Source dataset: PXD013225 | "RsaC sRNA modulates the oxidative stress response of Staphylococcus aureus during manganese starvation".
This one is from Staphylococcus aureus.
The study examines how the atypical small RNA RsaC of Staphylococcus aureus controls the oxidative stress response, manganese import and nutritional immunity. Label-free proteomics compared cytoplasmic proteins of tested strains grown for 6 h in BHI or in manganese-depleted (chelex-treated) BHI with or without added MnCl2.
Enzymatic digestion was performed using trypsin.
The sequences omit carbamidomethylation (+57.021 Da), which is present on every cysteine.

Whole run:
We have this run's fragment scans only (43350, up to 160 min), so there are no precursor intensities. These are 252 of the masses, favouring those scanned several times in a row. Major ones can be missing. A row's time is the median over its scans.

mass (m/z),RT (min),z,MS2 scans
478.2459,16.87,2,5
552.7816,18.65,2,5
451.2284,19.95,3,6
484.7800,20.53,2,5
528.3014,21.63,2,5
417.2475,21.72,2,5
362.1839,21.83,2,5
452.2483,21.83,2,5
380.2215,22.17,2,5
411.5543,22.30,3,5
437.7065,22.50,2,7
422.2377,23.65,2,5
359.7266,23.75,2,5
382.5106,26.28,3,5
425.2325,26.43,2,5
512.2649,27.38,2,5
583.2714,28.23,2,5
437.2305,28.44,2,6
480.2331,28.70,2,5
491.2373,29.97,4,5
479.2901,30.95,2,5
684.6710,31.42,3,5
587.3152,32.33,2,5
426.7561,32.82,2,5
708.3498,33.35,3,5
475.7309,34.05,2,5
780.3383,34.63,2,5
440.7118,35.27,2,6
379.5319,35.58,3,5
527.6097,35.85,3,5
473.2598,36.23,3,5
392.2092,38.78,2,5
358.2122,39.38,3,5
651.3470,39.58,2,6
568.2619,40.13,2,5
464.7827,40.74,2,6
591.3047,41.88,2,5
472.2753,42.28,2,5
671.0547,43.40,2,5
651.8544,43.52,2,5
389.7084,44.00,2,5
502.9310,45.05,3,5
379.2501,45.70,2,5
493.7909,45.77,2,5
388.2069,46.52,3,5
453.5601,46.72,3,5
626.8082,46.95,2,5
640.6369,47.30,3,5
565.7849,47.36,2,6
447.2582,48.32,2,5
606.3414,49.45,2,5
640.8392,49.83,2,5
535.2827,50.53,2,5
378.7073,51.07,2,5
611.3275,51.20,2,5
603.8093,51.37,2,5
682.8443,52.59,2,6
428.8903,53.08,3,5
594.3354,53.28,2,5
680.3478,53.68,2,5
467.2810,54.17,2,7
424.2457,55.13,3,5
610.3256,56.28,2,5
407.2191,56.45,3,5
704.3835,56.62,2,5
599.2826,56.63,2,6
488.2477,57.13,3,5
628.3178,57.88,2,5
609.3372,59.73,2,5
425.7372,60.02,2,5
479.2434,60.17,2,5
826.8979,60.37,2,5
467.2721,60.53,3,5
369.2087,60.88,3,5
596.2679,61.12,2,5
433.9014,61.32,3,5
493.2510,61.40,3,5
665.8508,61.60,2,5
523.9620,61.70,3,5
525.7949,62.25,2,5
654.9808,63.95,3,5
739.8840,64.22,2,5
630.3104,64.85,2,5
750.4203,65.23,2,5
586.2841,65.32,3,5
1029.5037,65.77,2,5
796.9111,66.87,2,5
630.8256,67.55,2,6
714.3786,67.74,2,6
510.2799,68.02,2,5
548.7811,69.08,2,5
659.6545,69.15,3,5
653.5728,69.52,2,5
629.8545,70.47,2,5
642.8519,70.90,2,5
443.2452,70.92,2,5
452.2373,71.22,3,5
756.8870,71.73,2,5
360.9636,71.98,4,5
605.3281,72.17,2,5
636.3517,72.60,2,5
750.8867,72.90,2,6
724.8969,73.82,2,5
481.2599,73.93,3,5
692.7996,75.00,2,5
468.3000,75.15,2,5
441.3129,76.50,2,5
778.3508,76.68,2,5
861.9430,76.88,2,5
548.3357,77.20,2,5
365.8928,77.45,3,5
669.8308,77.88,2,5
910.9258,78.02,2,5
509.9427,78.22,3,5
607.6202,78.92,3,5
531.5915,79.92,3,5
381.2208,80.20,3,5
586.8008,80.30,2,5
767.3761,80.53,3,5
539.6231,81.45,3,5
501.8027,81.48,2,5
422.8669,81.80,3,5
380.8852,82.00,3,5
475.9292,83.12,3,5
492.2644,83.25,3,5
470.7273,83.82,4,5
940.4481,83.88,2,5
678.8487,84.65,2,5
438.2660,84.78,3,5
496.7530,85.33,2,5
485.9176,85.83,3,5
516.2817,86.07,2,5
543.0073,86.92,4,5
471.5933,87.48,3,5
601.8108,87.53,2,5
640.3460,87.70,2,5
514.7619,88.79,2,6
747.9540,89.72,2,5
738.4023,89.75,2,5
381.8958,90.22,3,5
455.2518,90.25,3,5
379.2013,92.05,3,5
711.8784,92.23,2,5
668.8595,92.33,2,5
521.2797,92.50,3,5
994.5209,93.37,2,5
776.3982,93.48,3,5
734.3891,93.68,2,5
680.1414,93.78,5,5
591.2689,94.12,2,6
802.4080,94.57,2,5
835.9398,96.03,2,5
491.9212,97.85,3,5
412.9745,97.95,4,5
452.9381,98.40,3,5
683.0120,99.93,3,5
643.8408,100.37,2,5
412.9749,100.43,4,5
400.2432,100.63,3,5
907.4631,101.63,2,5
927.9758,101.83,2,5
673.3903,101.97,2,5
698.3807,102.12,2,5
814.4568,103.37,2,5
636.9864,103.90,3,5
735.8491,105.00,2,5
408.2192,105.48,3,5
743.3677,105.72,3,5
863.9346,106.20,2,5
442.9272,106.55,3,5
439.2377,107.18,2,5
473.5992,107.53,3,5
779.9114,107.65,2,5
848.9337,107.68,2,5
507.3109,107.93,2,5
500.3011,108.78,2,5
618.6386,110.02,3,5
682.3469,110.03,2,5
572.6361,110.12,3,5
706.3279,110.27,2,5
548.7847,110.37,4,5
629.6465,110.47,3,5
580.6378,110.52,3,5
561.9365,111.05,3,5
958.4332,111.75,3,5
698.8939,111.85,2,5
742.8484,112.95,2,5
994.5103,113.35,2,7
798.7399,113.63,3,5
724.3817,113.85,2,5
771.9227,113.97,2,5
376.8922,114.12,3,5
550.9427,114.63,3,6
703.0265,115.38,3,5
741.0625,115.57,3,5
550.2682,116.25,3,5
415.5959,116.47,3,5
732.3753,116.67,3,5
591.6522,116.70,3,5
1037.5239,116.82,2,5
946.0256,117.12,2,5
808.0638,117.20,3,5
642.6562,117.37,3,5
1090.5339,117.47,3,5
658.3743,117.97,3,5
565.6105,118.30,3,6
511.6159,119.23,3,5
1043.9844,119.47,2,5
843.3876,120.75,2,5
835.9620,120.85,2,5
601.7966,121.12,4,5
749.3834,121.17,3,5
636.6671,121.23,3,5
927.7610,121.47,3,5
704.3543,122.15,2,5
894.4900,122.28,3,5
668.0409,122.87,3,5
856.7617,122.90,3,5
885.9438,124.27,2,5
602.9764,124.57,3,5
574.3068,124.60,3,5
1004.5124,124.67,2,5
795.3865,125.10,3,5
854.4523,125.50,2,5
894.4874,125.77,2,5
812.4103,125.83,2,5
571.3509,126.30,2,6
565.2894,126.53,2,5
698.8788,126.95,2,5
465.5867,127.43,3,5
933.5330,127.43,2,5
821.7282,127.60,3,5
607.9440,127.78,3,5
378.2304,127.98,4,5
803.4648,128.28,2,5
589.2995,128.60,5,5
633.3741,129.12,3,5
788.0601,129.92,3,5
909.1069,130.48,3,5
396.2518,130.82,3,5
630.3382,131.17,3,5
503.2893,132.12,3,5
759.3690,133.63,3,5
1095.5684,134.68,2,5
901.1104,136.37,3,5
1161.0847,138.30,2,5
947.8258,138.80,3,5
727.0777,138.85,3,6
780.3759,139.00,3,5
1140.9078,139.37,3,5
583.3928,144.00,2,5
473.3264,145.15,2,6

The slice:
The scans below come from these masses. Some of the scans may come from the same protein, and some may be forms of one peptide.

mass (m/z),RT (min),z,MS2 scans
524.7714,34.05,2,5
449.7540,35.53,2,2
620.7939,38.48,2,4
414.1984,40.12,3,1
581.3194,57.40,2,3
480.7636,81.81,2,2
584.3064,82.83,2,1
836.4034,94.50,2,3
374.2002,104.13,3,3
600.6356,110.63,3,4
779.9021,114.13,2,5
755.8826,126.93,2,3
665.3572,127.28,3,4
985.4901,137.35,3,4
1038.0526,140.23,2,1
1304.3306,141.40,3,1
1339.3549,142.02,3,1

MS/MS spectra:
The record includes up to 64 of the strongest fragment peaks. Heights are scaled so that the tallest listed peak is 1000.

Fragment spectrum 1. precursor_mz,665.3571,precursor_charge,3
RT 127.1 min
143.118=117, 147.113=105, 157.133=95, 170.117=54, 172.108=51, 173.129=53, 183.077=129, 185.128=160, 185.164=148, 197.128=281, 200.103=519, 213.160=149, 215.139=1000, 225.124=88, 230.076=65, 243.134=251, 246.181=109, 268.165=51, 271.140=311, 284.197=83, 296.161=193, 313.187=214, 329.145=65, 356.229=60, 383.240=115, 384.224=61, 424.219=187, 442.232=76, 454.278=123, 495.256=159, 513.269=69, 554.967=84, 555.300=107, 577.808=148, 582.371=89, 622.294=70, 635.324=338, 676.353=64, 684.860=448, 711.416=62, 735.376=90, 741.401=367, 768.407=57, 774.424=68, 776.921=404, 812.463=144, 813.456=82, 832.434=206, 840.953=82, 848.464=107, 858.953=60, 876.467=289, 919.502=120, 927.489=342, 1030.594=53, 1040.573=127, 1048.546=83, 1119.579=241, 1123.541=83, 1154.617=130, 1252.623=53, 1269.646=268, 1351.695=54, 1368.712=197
Best hit: EIAQAIVDNLDTEKAHVK [confident, 99%]
Protein: Arginine--tRNA ligase (argS, Q932F6)
Fragment matches: 147.113: y1 +K; 246.181: y2 +V; 383.240: y3 +H; 454.278: y4 +A; 582.371: y5 +K; 711.416: y6 +E; 812.463: y7 +T; 927.489: y8 +D; 1040.573: y9 +L; 1154.617: y10 +N; 577.808: y10++; 1269.646: y11 +D; 635.324: y11++; 1368.712: y12 +V; 684.860: y12++; 741.401: y13++ +I; 776.921: y14++ +A; 840.953: y15++ +Q; 876.467: y16++ +A; 243.134: b2 +EI; 442.232: b4 +AQ; 513.269: b5 +A; 1252.623: y11-NH3; 1351.695: y12-NH3; 676.353: y12-NH3++; 768.407: y14-NH3++; 832.434: y15-NH3++; 225.124: b2-H2O; 296.161: b3-H2O; 424.219: b4-H2O; 495.256: b5-H2O; 215.139: a2; 157.133: internal IA-CO; 172.108: internal AQ-CO; 185.128: internal IA; 185.164: internal IV-CO; 200.103: internal AQ; 213.160: internal IV; 230.076: internal DN; 271.140: internal AQA; 284.197: internal AIV; 313.187: internal IAQ; 329.145: internal VDN; 384.224: internal IAQA

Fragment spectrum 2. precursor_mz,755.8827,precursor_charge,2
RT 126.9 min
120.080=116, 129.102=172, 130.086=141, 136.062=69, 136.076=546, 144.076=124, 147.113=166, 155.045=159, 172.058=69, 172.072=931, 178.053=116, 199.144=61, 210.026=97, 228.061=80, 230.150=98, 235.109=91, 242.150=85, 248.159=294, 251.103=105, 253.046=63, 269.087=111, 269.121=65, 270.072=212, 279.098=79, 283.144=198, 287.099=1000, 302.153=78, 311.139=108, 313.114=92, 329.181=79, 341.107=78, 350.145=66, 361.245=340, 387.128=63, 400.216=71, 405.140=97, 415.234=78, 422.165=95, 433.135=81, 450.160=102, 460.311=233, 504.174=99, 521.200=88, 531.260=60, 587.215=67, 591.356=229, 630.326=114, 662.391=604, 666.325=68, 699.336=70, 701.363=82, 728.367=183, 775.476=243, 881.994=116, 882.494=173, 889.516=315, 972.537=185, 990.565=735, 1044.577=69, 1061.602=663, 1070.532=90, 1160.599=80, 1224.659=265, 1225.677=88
Best hit: NGDYATNIAMVLTK [confident, 99%]
Protein: Arginine--tRNA ligase (argS, Q932F6)
Fragment matches: 147.113: y1 +K; 248.159: y2 +T; 361.245: y3 +L; 460.311: y4 +V; 591.356: y5 +M; 662.391: y6 +A; 775.476: y7 +I; 889.516: y8 +N; 990.565: y9 +T; 1061.602: y10 +A; 1224.659: y11 +Y; 172.072: b2 +NG; 287.099: b3 +D; 450.160: b4 +Y; 521.200: b5 +A; 129.102: y1-H2O; 130.086: y1-NH3; 230.150: y2-H2O; 1044.577: y10-NH3; 155.045: b2-NH3; 269.087: b3-H2O; 270.072: b3-NH3; 433.135: b4-NH3; 504.174: b5-NH3; 144.076: a2; 422.165: a4; 235.109: internal YA; 251.103: internal DY-CO; 279.098: internal DY; 302.153: internal AMV; 329.181: internal TNI; 400.216: internal ATNI; 136.076: imm(Y)

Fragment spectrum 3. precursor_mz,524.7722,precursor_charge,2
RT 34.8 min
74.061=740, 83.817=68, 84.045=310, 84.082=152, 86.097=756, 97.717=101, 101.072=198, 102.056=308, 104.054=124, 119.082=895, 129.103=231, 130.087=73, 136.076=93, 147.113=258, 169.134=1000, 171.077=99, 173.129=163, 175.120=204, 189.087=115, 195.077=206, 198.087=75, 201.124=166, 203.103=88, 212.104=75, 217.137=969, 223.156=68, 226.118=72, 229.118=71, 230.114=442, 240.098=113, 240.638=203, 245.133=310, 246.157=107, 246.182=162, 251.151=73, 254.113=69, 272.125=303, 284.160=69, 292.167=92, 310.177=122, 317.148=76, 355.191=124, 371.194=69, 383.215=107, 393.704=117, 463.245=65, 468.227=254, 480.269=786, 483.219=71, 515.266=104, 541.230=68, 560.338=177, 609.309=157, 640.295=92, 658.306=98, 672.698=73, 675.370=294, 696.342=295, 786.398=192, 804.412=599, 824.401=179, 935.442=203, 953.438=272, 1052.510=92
Best hit: LMEN(deam)GKEVK [confident, 99%]
Protein: Arginine--tRNA ligase (argS, Q932F6)
Fragment matches: 147.113: y1 +K; 246.182: y2 +V; 560.338: y5 +GKE; 675.370: y6 +N(deam); 804.412: y7 +E; 935.442: y8 +M; 468.227: y8++; 245.133: b2 +LM; 129.103: y1-H2O; 130.087: y1-NH3; 786.398: y7-H2O; 393.704: y7-H2O++; 217.137: a2; 84.045: imm(E-H2O); 84.082: imm(K-NH3); 86.097: imm(L/I); 102.056: imm(E); 104.054: imm(M)

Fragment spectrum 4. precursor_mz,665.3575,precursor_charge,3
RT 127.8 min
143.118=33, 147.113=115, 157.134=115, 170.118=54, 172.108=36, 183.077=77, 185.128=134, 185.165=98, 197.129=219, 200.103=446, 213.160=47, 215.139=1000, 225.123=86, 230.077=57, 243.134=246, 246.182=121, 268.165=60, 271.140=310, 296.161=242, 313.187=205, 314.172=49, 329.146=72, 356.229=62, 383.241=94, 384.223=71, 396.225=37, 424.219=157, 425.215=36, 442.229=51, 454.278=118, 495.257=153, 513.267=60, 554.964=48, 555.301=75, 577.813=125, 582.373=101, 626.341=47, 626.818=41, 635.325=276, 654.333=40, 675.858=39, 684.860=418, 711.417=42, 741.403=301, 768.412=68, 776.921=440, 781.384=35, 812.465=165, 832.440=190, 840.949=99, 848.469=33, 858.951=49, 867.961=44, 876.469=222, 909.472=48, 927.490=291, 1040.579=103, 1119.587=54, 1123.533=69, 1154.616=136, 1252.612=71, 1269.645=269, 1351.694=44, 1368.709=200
Same precursor as scan 1. The peaks in common include that scan's y11, y11++, y12, y12++, y13++, y14++, y15++ and y16++.
Best hit: EIAQAIVDNLDTEKAHVK [confident, 99%]
Protein: Arginine--tRNA ligase (argS, Q932F6)
Fragment matches: 147.113: y1 +K; 246.182: y2 +V; 383.241: y3 +H; 454.278: y4 +A; 582.373: y5 +K; 711.417: y6 +E; 812.465: y7 +T; 927.490: y8 +D; 1040.579: y9 +L; 1154.616: y10 +N; 577.813: y10++; 1269.645: y11 +D; 635.325: y11++; 1368.709: y12 +V; 684.860: y12++; 741.403: y13++ +I; 776.921: y14++ +A; 840.949: y15++ +Q; 876.469: y16++ +A; 243.134: b2 +EI; 314.172: b3 +A; 442.229: b4 +Q; 513.267: b5 +A; 909.472: y8-H2O; 1252.612: y11-NH3; 626.818: y11-NH3++; 1351.694: y12-NH3; 675.858: y12-H2O++; 768.412: y14-NH3++; 832.440: y15-NH3++; 867.961: y16-NH3++; 225.123: b2-H2O; 296.161: b3-H2O; 424.219: b4-H2O; 495.257: b5-H2O; 215.139: a2; 157.134: internal IA-CO; 172.108: internal AQ-CO; 185.128: internal IA; 185.165: internal IV-CO; 200.103: internal AQ; 213.160: internal IV; 230.077: internal DN; 271.140: internal AQA; 313.187: internal IAQ; 329.146: internal VDN; 384.223: internal IAQA

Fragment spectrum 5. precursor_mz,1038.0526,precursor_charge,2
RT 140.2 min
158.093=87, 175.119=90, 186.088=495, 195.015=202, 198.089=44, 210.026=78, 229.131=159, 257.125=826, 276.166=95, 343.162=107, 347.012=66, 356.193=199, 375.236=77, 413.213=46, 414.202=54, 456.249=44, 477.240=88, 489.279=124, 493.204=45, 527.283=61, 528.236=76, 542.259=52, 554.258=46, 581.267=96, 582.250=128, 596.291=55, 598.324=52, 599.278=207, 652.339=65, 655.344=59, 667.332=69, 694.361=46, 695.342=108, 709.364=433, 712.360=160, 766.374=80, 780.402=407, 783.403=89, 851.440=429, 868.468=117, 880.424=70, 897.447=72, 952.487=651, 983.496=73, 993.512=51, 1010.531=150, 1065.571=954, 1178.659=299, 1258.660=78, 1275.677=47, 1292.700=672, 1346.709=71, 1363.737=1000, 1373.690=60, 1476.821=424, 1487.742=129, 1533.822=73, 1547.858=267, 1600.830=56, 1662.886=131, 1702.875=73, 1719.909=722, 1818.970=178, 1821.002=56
Best hit: NAAVGDALANILTAAGYNVTR [confident, 99%]
Protein: Arginine--tRNA ligase (argS, Q932F6)
Fragment matches: 175.119: y1 +R; 276.166: y2 +T; 375.236: y3 +V; 489.279: y4 +N; 652.339: y5 +Y; 709.364: y6 +G; 780.402: y7 +A; 851.440: y8 +A; 952.487: y9 +T; 1065.571: y10 +L; 1178.659: y11 +I; 1292.700: y12 +N; 1363.737: y13 +A; 1476.821: y14 +L; 1547.858: y15 +A; 1662.886: y16 +D; 1719.909: y17 +G; 1818.970: y18 +V; 186.088: b2 +NA; 257.125: b3 +A; 356.193: b4 +V; 413.213: b5 +G; 599.278: b7 +DA; 712.360: b8 +L; 783.403: b9 +A; 897.447: b10 +N; 1010.531: b11 +I; 1275.677: y12-NH3; 1346.709: y13-NH3; 1702.875: y17-NH3; 581.267: b7-H2O; 582.250: b7-NH3; 695.342: b8-NH3; 766.374: b9-NH3; 880.424: b10-NH3; 993.512: b11-NH3; 158.093: a2; 229.131: a3; 343.162: internal AVGD
Likely also present: LAYEINDFKDGFYNIVR, 2+, precursor 1039.03. Ions: 868.468: y7; 983.496: y8; 1258.660: y10; 1373.690: y11

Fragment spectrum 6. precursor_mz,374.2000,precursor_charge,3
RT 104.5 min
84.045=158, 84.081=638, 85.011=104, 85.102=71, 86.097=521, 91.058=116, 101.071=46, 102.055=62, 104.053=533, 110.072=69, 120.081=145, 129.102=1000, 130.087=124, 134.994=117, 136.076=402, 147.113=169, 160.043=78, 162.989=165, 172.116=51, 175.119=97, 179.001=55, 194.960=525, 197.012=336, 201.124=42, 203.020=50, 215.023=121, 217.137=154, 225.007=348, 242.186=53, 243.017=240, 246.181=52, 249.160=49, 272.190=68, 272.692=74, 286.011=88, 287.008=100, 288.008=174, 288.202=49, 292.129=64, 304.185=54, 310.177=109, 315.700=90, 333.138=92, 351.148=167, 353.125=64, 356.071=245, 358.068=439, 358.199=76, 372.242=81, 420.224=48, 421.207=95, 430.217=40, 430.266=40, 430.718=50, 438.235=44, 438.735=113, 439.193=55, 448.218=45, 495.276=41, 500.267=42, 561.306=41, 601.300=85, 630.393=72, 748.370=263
Best hit: MIKFYQYK [confident, 99%]
Protein: Arsenate reductase (spxA_2, A0A0D1GJW4)
Fragment matches: 147.113: y1 +K; 310.177: y2 +Y; 438.235: y3 +Q; 601.300: y4 +Y; 748.370: y5 +F; 438.735: y6++ +K; 495.276: y7++ +I; 129.102: y1-H2O; 130.087: y1-NH3; 420.224: y3-H2O; 421.207: y3-NH3; 430.217: y6-NH3++; 217.137: a2; 84.045: imm(Q-NH3); 84.081: imm(K-NH3); 86.097: imm(L/I); 101.071: imm(Q); 104.053: imm(M); 120.081: imm(F); 136.076: imm(Y)

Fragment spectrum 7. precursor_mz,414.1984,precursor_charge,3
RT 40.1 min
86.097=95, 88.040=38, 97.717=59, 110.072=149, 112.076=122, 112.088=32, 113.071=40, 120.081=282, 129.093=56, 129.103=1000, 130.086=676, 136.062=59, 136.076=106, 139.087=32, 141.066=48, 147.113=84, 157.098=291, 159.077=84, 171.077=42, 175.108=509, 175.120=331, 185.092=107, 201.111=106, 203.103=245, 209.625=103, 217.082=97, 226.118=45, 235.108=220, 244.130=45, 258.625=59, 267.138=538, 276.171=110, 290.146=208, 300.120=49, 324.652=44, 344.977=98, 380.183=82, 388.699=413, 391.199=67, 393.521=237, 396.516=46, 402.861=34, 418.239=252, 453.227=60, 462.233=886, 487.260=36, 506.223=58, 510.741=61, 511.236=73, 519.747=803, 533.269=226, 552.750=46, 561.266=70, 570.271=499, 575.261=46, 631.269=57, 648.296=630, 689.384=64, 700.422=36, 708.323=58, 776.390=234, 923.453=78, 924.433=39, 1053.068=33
Best hit: TTDFKDDKDR [confident, 99%]
Protein: Arginine--tRNA ligase (argS, Q932F6)
Fragment matches: 175.120: y1 +R; 290.146: y2 +D; 418.239: y3 +K; 209.625: y3++; 533.269: y4 +D; 267.138: y4++; 648.296: y5 +D; 324.652: y5++; 776.390: y6 +K; 388.699: y6++; 923.453: y7 +F; 462.233: y7++; 519.747: y8++ +D; 570.271: y9++ +T; 203.103: b2 +TT; 708.323: b6; 201.111: y3-NH3++; 258.625: y4-NH3++; 631.269: y5-NH3; 380.183: y6-NH3++; 453.227: y7-H2O++; 510.741: y8-H2O++; 511.236: y8-NH3++; 561.266: y9-H2O++; 185.092: b2-H2O; 300.120: b3-H2O; 175.108: a2; 217.082: internal TD; 244.130: internal KD; 276.171: internal FK; 391.199: internal DFK; 506.223: internal DFKD; 88.040: imm(D); 112.088: imm(R-NH3); 120.081: imm(F)

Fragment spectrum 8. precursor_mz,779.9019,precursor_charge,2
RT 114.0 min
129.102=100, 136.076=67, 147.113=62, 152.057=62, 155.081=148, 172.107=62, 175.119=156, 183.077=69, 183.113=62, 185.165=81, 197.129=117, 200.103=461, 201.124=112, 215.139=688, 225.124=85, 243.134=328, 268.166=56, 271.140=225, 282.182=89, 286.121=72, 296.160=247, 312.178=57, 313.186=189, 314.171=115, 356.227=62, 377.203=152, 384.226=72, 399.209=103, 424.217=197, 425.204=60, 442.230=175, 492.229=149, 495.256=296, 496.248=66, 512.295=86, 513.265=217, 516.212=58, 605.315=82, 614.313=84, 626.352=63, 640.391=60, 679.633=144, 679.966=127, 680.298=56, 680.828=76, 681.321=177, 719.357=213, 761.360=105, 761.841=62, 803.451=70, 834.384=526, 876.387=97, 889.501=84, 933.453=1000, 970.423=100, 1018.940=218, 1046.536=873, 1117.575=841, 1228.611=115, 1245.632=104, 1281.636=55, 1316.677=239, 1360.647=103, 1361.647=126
Compared with scan 1, this peptide measures about 435.26 Da lighter. Shared peaks include scan 1's b2, b4, b5 and y1. Moved by the same mass: scan 1's y7 to 377.203 (y3 here), y8 to 492.229 (y4 here), y9 to 605.315 (y5 here), y10 to 719.357 (y6 here), y11 to 834.384 (y7 here).
Best hit: EIAQAIVDNLDTEK [confident, 99%]
Protein: Arginine--tRNA ligase (argS, Q932F6)
Fragment matches: 147.113: y1 +K; 377.203: y3 +TE; 492.229: y4 +D; 605.315: y5 +L; 719.357: y6 +N; 834.384: y7 +D; 933.453: y8 +V; 1046.536: y9 +I; 1117.575: y10 +A; 1245.632: y11 +Q; 1316.677: y12 +A; 243.134: b2 +EI; 314.171: b3 +A; 442.230: b4 +Q; 513.265: b5 +A; 626.352: b6 +I; 129.102: y1-H2O; 1228.611: y11-NH3; 614.313: y11-H2O++; 225.124: b2-H2O; 296.160: b3-H2O; 424.217: b4-H2O; 425.204: b4-NH3; 495.256: b5-H2O; 215.139: a2; 172.107: internal AQ-CO; 200.103: internal AQ; 271.140: internal AQA; 313.186: internal IAQ; 384.226: internal IAQA
Likely also present: ISVPGMTECPNCGEYKLSHR, 3+, precursor 779.03. Ions: 175.119: y1; 201.124: b2; 312.178: y2; 399.209: y3; 512.295: y4; 640.391: y5; 803.451: y6; 1360.647: y11

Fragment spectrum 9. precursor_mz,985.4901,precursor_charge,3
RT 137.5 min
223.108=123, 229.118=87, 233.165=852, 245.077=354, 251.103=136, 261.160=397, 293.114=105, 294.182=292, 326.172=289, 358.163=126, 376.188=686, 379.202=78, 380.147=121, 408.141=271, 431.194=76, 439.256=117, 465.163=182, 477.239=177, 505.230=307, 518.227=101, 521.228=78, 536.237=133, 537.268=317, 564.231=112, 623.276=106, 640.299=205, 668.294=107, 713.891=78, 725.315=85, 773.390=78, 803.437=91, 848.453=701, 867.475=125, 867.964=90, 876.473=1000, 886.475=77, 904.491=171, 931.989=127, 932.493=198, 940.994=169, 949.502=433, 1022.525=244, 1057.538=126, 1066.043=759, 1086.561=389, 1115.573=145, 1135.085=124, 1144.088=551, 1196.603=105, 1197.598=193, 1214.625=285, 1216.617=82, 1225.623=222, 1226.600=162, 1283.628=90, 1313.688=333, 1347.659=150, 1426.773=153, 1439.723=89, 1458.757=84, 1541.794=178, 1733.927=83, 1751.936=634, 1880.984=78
Best hit: FLDEYGVSYEPIDIVQHTPTINEFK [confident, 99%]
Protein: Arsenate reductase (spxA_2, A0A0D1GJW4)
Fragment matches: 294.182: y2 +FK; 537.268: y4 +NE; 848.453: y7 +PTI; 949.502: y8 +T; 1086.561: y9 +H; 1214.625: y10 +Q; 1313.688: y11 +V; 1426.773: y12 +I; 713.891: y12++; 1541.794: y13 +D; 1751.936: y15 +PI; 876.473: y15++; 1880.984: y16 +E; 940.994: y16++; 1022.525: y17++ +Y; 1066.043: y18++ +S; 1115.573: y19++ +V; 1144.088: y20++ +G; 1225.623: y21++ +Y; 1347.659: y23++ +DE; 261.160: b2 +FL; 376.188: b3 +D; 505.230: b4 +E; 668.294: b5 +Y; 725.315: b6 +G; 1196.603: y10-H2O; 1197.598: y10-NH3; 1733.927: y15-H2O; 867.475: y15-H2O++; 867.964: y15-NH3++; 931.989: y16-H2O++; 1057.538: y18-NH3++; 1135.085: y20-H2O++; 1216.617: y21-H2O++; 233.165: a2; 477.239: a4; 640.299: a5; 223.108: internal SY-CO; 229.118: internal LD; 245.077: internal DE; 251.103: internal SY; 293.114: internal EY; 326.172: internal PID; 358.163: internal LDE; 380.147: internal SYE; 408.141: internal DEY; 439.256: internal PIDI; 465.163: internal DEYG; 521.228: internal LDEY; 932.493: y16-H2O++ 13C

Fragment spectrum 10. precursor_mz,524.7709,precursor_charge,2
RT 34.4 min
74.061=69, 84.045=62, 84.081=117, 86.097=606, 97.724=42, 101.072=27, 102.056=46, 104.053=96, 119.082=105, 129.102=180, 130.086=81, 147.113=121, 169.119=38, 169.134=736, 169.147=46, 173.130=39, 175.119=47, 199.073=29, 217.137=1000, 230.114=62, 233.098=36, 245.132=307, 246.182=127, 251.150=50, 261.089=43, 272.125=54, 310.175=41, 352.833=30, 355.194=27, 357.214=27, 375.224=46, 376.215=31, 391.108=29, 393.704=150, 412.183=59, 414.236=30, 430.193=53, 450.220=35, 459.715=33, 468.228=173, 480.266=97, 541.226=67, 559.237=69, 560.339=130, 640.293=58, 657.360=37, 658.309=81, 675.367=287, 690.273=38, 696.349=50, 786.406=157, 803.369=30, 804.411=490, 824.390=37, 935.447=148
The same precursor as scan 3 and at about the same time. Shared peaks include that scan's b2, y1, y2, y5, y6, y7, y8 and y8++.
Best hit: LMEN(deam)GKEVK [confident, 99%]
Protein: Arginine--tRNA ligase (argS, Q932F6)
Fragment matches: 147.113: y1 +K; 246.182: y2 +V; 375.224: y3 +E; 560.339: y5 +GK; 675.367: y6 +N(deam); 804.411: y7 +E; 935.447: y8 +M; 468.228: y8++; 245.132: b2 +LM; 803.369: b7; 129.102: y1-H2O; 130.086: y1-NH3; 357.214: y3-H2O; 657.360: y6-H2O; 786.406: y7-H2O; 393.704: y7-H2O++; 459.715: y8-NH3++; 217.137: a2; 233.098: internal ME-CO; 261.089: internal ME; 414.236: internal GKEV; 430.193: internal EN(deam)GK; 84.045: imm(E-H2O); 84.081: imm(K-NH3); 86.097: imm(L/I); 102.056: imm(E); 104.053: imm(M)

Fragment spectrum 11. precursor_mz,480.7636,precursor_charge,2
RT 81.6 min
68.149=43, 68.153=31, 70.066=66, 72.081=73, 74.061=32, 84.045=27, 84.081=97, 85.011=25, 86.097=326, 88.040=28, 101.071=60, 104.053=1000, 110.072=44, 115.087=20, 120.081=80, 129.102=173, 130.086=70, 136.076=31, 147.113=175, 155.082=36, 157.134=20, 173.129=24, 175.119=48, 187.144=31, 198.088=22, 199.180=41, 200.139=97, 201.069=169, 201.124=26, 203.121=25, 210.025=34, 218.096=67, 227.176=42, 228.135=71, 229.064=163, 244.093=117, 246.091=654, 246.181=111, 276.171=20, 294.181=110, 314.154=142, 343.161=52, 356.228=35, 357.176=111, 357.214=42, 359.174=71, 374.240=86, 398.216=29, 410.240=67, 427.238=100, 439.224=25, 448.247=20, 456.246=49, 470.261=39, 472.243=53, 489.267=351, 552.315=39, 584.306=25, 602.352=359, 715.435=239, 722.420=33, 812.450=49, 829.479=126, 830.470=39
Best hit: MNIIDQVK [confident, 99%]
Protein: Arginine--tRNA ligase (argS, Q932F6)
Fragment matches: 147.113: y1 +K; 246.181: y2 +V; 374.240: y3 +Q; 489.267: y4 +D; 602.352: y5 +I; 715.435: y6 +I; 829.479: y7 +N; 246.091: b2 +MN; 359.174: b3 +I; 129.102: y1-H2O; 130.086: y1-NH3; 356.228: y3-H2O; 357.214: y3-NH3; 812.450: y7-NH3; 229.064: b2-NH3; 218.096: a2; 199.180: internal II-CO; 200.139: internal NI-CO; 227.176: internal II; 228.135: internal NI; 244.093: internal DQ; 343.161: internal DQV; 357.176: internal IDQ; 456.246: internal NIID; 470.261: internal IIDQ; 72.081: imm(V); 84.045: imm(Q-NH3); 84.081: imm(K-NH3); 86.097: imm(L/I); 88.040: imm(D); 101.071: imm(Q); 104.053: imm(M)

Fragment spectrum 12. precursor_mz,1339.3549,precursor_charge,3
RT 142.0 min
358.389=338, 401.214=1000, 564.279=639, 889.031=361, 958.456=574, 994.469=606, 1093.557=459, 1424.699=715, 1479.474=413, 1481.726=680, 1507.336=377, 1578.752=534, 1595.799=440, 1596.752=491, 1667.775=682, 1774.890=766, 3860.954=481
Best hit: TLVYPGFATDLQQPITPLLFMAN(deam)GPSFVTDTIYPER isolated at M+2 [tentative, 60%]
Protein: UDP-N-acetylglucosamine 1-carboxyvinyltransferase 2 (murA2, P65456), if the peptide is right
Fragment matches: 401.214: y3 +PER; 564.279: y4 +Y; 994.469: y8; 1093.557: y9 +V; 1424.699: y12 +PSF; 1481.726: y13 +G; 1596.752: y14 +N(deam); 1667.775: y15 +A; 1578.752: y14-H2O

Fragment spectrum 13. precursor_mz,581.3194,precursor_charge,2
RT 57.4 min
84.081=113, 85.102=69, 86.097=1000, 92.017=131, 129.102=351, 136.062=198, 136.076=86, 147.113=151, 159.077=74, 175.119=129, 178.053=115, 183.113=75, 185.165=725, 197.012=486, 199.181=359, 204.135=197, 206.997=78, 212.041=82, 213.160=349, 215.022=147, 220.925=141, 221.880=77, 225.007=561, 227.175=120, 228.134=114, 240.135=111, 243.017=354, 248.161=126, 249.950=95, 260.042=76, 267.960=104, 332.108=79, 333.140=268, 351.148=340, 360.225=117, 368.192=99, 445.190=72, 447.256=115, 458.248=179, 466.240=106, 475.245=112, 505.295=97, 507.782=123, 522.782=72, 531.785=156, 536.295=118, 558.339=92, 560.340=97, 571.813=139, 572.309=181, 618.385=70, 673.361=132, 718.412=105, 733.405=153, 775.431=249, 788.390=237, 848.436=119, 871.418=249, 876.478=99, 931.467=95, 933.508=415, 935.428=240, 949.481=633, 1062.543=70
Best hit: VLTDDIEKTK [confident, 99%]
Protein: Arginine--tRNA ligase (argS, Q932F6)
Fragment matches: 147.113: y1 +K; 248.161: y2 +T; 505.295: y4 +EK; 618.385: y5 +I; 733.405: y6 +D; 848.436: y7 +D; 949.481: y8 +T; 475.245: y8++; 531.785: y9++ +L; 213.160: b2 +VL; 129.102: y1-H2O; 931.467: y8-H2O; 466.240: y8-H2O++; 522.782: y9-H2O++; 185.165: a2; 572.309: parent-H2O++; 332.108: internal TDD; 445.190: internal LTDD; 84.081: imm(K-NH3); 86.097: imm(L/I)

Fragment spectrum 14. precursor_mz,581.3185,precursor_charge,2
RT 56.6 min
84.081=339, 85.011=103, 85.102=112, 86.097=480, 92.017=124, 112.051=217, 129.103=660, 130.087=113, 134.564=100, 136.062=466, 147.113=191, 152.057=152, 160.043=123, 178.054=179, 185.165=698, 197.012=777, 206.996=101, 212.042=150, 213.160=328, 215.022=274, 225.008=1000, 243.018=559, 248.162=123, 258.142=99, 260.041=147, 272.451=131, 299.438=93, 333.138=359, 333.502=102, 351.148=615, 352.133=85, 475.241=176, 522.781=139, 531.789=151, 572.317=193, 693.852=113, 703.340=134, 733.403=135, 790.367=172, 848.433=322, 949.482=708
Same precursor as scan 13. Recurring here: scan 13's b2, y1, y2, y6, y7, y8, y8++ and y9++.
Best hit: VLTDDIEKTK [fairly confident, 90%]
Protein: Arginine--tRNA ligase (argS, Q932F6)
Fragment matches: 147.113: y1 +K; 248.162: y2 +T; 733.403: y6; 848.433: y7 +D; 949.482: y8 +T; 475.241: y8++; 531.789: y9++ +L; 213.160: b2 +VL; 129.103: y1-H2O; 130.087: y1-NH3; 522.781: y9-H2O++; 185.165: a2; 572.317: parent-H2O++; 84.081: imm(K-NH3); 86.097: imm(L/I)

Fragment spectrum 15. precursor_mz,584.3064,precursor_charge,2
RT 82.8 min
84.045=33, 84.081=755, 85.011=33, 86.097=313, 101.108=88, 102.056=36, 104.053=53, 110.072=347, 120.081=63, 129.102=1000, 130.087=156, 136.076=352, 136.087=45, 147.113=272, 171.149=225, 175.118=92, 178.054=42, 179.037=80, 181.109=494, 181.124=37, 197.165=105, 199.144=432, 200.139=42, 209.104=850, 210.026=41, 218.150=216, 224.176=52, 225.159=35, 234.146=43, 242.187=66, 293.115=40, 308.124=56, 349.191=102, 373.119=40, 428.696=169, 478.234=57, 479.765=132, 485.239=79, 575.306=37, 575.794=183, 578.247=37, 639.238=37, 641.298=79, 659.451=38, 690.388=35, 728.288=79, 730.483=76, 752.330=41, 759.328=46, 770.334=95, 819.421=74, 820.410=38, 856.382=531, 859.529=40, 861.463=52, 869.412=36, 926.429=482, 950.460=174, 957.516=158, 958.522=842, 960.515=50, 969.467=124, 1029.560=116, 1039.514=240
Best hit: KLGVEYEMAK [confident, 99%]
Protein: Arginine--tRNA ligase (argS, Q932F6)
Fragment matches: 147.113: y1 +K; 218.150: y2 +A; 349.191: y3 +M; 478.234: y4 +E; 641.298: y5 +Y; 770.334: y6 +E; 869.412: y7 +V; 926.429: y8 +G; 1039.514: y9 +L; 242.187: b2 +KL; 690.388: b6; 819.421: b7 +E; 950.460: b8 +M; 129.102: y1-H2O; 130.087: y1-NH3; 200.139: y2-H2O; 752.330: y6-H2O; 224.176: b2-H2O; 225.159: b2-NH3; 101.108: a1; 575.306: parent-H2O++; 575.794: parent-NH3++; 84.045: imm(E-H2O); 84.081: imm(K-NH3); 86.097: imm(L/I); 102.056: imm(E); 104.053: imm(M); 136.076: imm(Y)

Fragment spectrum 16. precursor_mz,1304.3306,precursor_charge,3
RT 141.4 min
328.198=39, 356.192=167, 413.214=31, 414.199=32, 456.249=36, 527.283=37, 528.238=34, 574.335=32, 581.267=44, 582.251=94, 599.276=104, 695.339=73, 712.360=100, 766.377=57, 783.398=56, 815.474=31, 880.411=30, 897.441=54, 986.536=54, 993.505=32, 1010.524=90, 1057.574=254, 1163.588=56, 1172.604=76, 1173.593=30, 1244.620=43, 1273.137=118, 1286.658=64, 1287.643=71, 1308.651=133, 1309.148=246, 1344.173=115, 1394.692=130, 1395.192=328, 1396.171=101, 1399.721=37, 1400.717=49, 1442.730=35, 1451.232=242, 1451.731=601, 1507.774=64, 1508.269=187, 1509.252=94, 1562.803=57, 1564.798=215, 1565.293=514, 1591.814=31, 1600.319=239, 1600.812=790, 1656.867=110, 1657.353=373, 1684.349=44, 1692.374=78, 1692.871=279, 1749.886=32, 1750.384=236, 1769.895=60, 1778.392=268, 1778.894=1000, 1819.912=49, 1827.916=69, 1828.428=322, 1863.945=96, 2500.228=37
Compared with scan 5, this peptide measures about 1835.88 Da heavier. The peaks in common include scan 5's b4, b5, b7, b8, b9, b10 and b11.
Best hit: NAAVGDALANILTAAGYNVTREYYINDAGNQITNLAR [confident, 99%]
Protein: Arginine--tRNA ligase (argS, Q932F6)
Fragment matches: 574.335: y5; 815.474: y7 +QI; 986.536: y9 +GN; 1057.574: y10 +A; 1172.604: y11 +D; 1286.658: y12 +N; 1399.721: y13 +I; 1562.803: y14 +Y; 1244.620: y21++; 1273.137: y22++ +G; 1308.651: y23++ +A; 1344.173: y24++ +A; 1394.692: y25++ +T; 1451.232: y26++ +L; 1507.774: y27++ +I; 1564.798: y28++ +N; 1600.319: y29++ +A; 1656.867: y30++ +L; 1692.374: y31++ +A; 1749.886: y32++ +D; 1778.392: y33++ +G; 1827.916: y34++ +V; 356.192: b4; 413.214: b5 +G; 528.238: b6 +D; 599.276: b7 +A; 712.360: b8 +L; 783.398: b9 +A; 897.441: b10 +N; 1010.524: b11 +I; 456.249: y4-NH3; 1442.730: y26-NH3++; 1591.814: y29-NH3++; 1769.895: y33-NH3++; 581.267: b7-H2O; 582.251: b7-NH3; 695.339: b8-NH3; 766.377: b9-NH3; 880.411: b10-NH3; 993.505: b11-NH3; 328.198: a4; 414.199: internal INDA; 1309.148: y23++ 13C; 1395.192: y25++ 13C; 1400.717: y13 13C; 1451.731: y26++ 13C; 1508.269: y27++ 13C; 1565.293: y28++ 13C; 1600.812: y29++ 13C; 1692.871: y31++ 13C; 1778.894: y33++ 13C

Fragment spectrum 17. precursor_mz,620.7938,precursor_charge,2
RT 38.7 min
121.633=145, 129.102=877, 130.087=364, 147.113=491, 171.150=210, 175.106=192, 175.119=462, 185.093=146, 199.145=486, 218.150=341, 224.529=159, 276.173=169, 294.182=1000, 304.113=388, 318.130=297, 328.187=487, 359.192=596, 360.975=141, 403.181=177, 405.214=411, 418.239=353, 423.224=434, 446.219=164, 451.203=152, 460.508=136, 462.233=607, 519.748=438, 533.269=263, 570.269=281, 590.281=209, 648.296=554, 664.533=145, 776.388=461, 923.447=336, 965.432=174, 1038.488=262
The same neutral mass as scan 7, at another charge. Shared peaks include that scan's y1, y3, y4, y5, y6, y7++, y8++ and y9++.
Best hit: TTDFKDDKDR [confident, 99%]
Protein: Arginine--tRNA ligase (argS, Q932F6)
Fragment matches: 175.119: y1 +R; 418.239: y3 +KD; 533.269: y4 +D; 648.296: y5 +D; 776.388: y6 +K; 462.233: y7++ +F; 1038.488: y8 +D; 519.748: y8++; 570.269: y9++ +T; 318.130: b3 +TTD; 185.093: b2-H2O; 175.106: a2

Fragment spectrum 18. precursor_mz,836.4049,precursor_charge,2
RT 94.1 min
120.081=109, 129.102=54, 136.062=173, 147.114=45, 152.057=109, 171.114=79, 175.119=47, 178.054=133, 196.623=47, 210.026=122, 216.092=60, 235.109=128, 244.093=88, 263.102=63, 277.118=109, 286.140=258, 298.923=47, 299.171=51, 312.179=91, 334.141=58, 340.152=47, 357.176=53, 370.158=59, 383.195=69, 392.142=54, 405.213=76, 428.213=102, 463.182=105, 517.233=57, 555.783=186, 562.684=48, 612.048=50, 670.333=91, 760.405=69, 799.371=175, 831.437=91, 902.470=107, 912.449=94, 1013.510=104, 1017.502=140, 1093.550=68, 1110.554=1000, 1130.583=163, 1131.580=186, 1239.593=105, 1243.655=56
Best hit: VADFEPTIESAAEHR [confident, 99%]
Protein: Arginine--tRNA ligase (argS, Q932F6)
Fragment matches: 175.119: y1 +R; 312.179: y2 +H; 670.333: y6; 799.371: y7 +E; 912.449: y8 +I; 1013.510: y9 +T; 1110.554: y10 +P; 555.783: y10++; 1239.593: y11 +E; 171.114: b2 +VA; 286.140: b3 +D; 235.109: internal DF-CO; 263.102: internal DF; 277.118: internal FE; 334.141: internal ADF; 463.182: internal ADFE; 120.081: imm(F)

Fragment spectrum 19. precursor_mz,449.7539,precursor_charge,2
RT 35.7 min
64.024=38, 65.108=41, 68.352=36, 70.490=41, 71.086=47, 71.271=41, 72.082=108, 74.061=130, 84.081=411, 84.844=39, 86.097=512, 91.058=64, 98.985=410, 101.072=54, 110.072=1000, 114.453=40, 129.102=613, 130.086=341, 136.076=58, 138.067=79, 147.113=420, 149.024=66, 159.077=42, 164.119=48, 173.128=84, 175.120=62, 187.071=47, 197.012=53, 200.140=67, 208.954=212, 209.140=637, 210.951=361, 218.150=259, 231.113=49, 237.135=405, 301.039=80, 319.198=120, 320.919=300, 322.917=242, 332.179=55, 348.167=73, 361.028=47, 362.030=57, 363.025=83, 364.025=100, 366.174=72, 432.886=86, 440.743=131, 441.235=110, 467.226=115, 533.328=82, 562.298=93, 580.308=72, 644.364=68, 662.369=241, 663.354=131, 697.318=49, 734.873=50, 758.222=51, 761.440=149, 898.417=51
Best hit: HVETLTAK [confident, 99%]
Protein: UDP-N-acetylglucosamine 1-carboxyvinyltransferase 2 (murA2, P65456)
Fragment matches: 147.113: y1 +K; 218.150: y2 +A; 319.198: y3 +T; 533.328: y5 +TL; 662.369: y6 +E; 761.440: y7 +V; 237.135: b2 +HV; 366.174: b3 +E; 467.226: b4 +T; 580.308: b5 +L; 129.102: y1-H2O; 130.086: y1-NH3; 200.140: y2-H2O; 644.364: y6-H2O; 348.167: b3-H2O; 562.298: b5-H2O; 663.354: b6-H2O; 332.179: b6-H2O++; 209.140: a2; 440.743: parent-H2O++; 441.235: parent-NH3++; 72.082: imm(V); 74.061: imm(T); 84.081: imm(K-NH3); 86.097: imm(L/I); 110.072: imm(H)

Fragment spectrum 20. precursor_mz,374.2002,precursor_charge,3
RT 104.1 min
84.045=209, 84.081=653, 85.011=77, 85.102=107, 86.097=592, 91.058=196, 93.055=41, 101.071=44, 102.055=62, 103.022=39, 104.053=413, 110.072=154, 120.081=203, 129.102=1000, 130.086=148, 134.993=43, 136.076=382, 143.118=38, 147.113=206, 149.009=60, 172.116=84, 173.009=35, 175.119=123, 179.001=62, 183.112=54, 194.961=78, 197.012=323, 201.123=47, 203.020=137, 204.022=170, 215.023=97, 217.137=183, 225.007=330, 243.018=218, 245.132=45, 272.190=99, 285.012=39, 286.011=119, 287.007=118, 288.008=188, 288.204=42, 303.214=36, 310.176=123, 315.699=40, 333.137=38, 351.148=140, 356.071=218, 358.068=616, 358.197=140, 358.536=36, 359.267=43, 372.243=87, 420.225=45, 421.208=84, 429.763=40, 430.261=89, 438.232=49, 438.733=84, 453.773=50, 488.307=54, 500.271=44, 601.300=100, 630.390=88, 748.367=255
The same precursor as scan 6 and at about the same time. Shared peaks include scan 6's y1, y2, y3, y4, y5 and y6++.
Best hit: MIKFYQYK [confident, 99%]
Protein: Arsenate reductase (spxA_2, A0A0D1GJW4)
Fragment matches: 147.113: y1 +K; 310.176: y2 +Y; 438.232: y3 +Q; 601.300: y4 +Y; 748.367: y5 +F; 438.733: y6++ +K; 245.132: b2 +MI; 129.102: y1-H2O; 130.086: y1-NH3; 420.225: y3-H2O; 421.208: y3-NH3; 217.137: a2; 84.045: imm(Q-NH3); 84.081: imm(K-NH3); 86.097: imm(L/I); 101.071: imm(Q); 104.053: imm(M); 120.081: imm(F); 136.076: imm(Y)

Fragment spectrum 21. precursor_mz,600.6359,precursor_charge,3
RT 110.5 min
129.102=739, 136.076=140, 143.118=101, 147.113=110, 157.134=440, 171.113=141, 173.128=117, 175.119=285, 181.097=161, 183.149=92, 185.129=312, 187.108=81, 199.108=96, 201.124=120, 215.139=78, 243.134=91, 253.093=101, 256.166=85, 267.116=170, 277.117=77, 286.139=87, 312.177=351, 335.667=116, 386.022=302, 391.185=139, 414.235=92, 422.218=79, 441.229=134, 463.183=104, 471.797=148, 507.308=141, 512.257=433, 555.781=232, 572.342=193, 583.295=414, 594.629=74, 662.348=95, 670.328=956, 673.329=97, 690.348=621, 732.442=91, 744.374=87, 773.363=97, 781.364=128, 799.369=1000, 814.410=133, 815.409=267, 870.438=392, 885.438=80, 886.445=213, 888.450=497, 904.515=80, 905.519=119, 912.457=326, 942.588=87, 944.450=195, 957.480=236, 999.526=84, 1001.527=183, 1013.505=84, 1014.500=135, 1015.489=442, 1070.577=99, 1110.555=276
Against scan 18, this peptide measures about 128.09 Da heavier. Recurring here: scan 18's y1, y2, y6, y7, y8, y9, y10 and y10++. Shifted by that mass: that scan's b3 to 414.235 (b4 here).
Best hit: KVADFEPTIESAAEHR [confident, 99%]
Protein: Arginine--tRNA ligase (argS, Q932F6)
Fragment matches: 175.119: y1 +R; 312.177: y2 +H; 512.257: y4 +AE; 583.295: y5 +A; 670.328: y6 +S; 335.667: y6++; 799.369: y7 +E; 912.457: y8 +I; 1013.505: y9 +T; 1110.555: y10 +P; 555.781: y10++; 414.235: b4; 690.348: b6 +FE; 888.450: b8 +PT; 1001.527: b9 +I; 781.364: y7-H2O; 391.185: y7-H2O++; 199.108: b4-NH3++; 870.438: b8-H2O; 662.348: a6; 594.629: parent-H2O+++; 143.118: internal VA-CO; 171.113: internal VA; 215.139: internal TI; 243.134: internal IE; 277.117: internal FE; 286.139: internal VAD; 463.183: internal ADFE

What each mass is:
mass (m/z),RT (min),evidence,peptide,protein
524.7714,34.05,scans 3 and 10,LMEN(deam)GKEVK,argS
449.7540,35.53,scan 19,HVETLTAK,murA2
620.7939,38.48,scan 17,TTDFKDDKDR,argS
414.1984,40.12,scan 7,TTDFKDDKDR,argS
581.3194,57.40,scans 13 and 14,VLTDDIEKTK,argS
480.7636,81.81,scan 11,MNIIDQVK,argS
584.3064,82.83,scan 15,KLGVEYEMAK,argS
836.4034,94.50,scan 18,VADFEPTIESAAEHR,argS
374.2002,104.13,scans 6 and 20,MIKFYQYK,Arsenate reductase (A0A0D1GJW4)
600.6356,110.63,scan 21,KVADFEPTIESAAEHR,argS
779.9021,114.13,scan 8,EIAQAIVDNLDTEK,argS
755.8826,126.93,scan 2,NGDYATNIAMVLTK,argS
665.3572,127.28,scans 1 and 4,EIAQAIVDNLDTEKAHVK,argS
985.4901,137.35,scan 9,FLDEYGVSYEPIDIVQHTPTINEFK,Arsenate reductase (A0A0D1GJW4)
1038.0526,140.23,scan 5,NAAVGDALANILTAAGYNVTR,argS
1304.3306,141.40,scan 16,NAAVGDALANILTAAGYNVTREYYINDAGNQITNLAR,argS
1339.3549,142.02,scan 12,TLVYPGFATDLQQPITPLLFMAN(deam)GPSFVTDTIYPER isolated at M+2 (uncertain),"murA2, if the peptide is right"

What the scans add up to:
- Scans 1, 2, 3, 4, 5, 7, 8, 10, 11, 13, 14, 15, 16, 17, 18 and 21: 12 peptides of Arginine--tRNA ligase (argS, Q932F6). These scans cover residues 1-8, 41-54, 62-79, 143-179, 234-243, 294-303, 372-380, 476-491 and 516-525 of its 553 residues.
- Scans 6, 9 and 20: 2 peptides of Arsenate reductase (spxA_2, A0A0D1GJW4). These scans cover residues 1-8 and 19-43 of its 118 residues.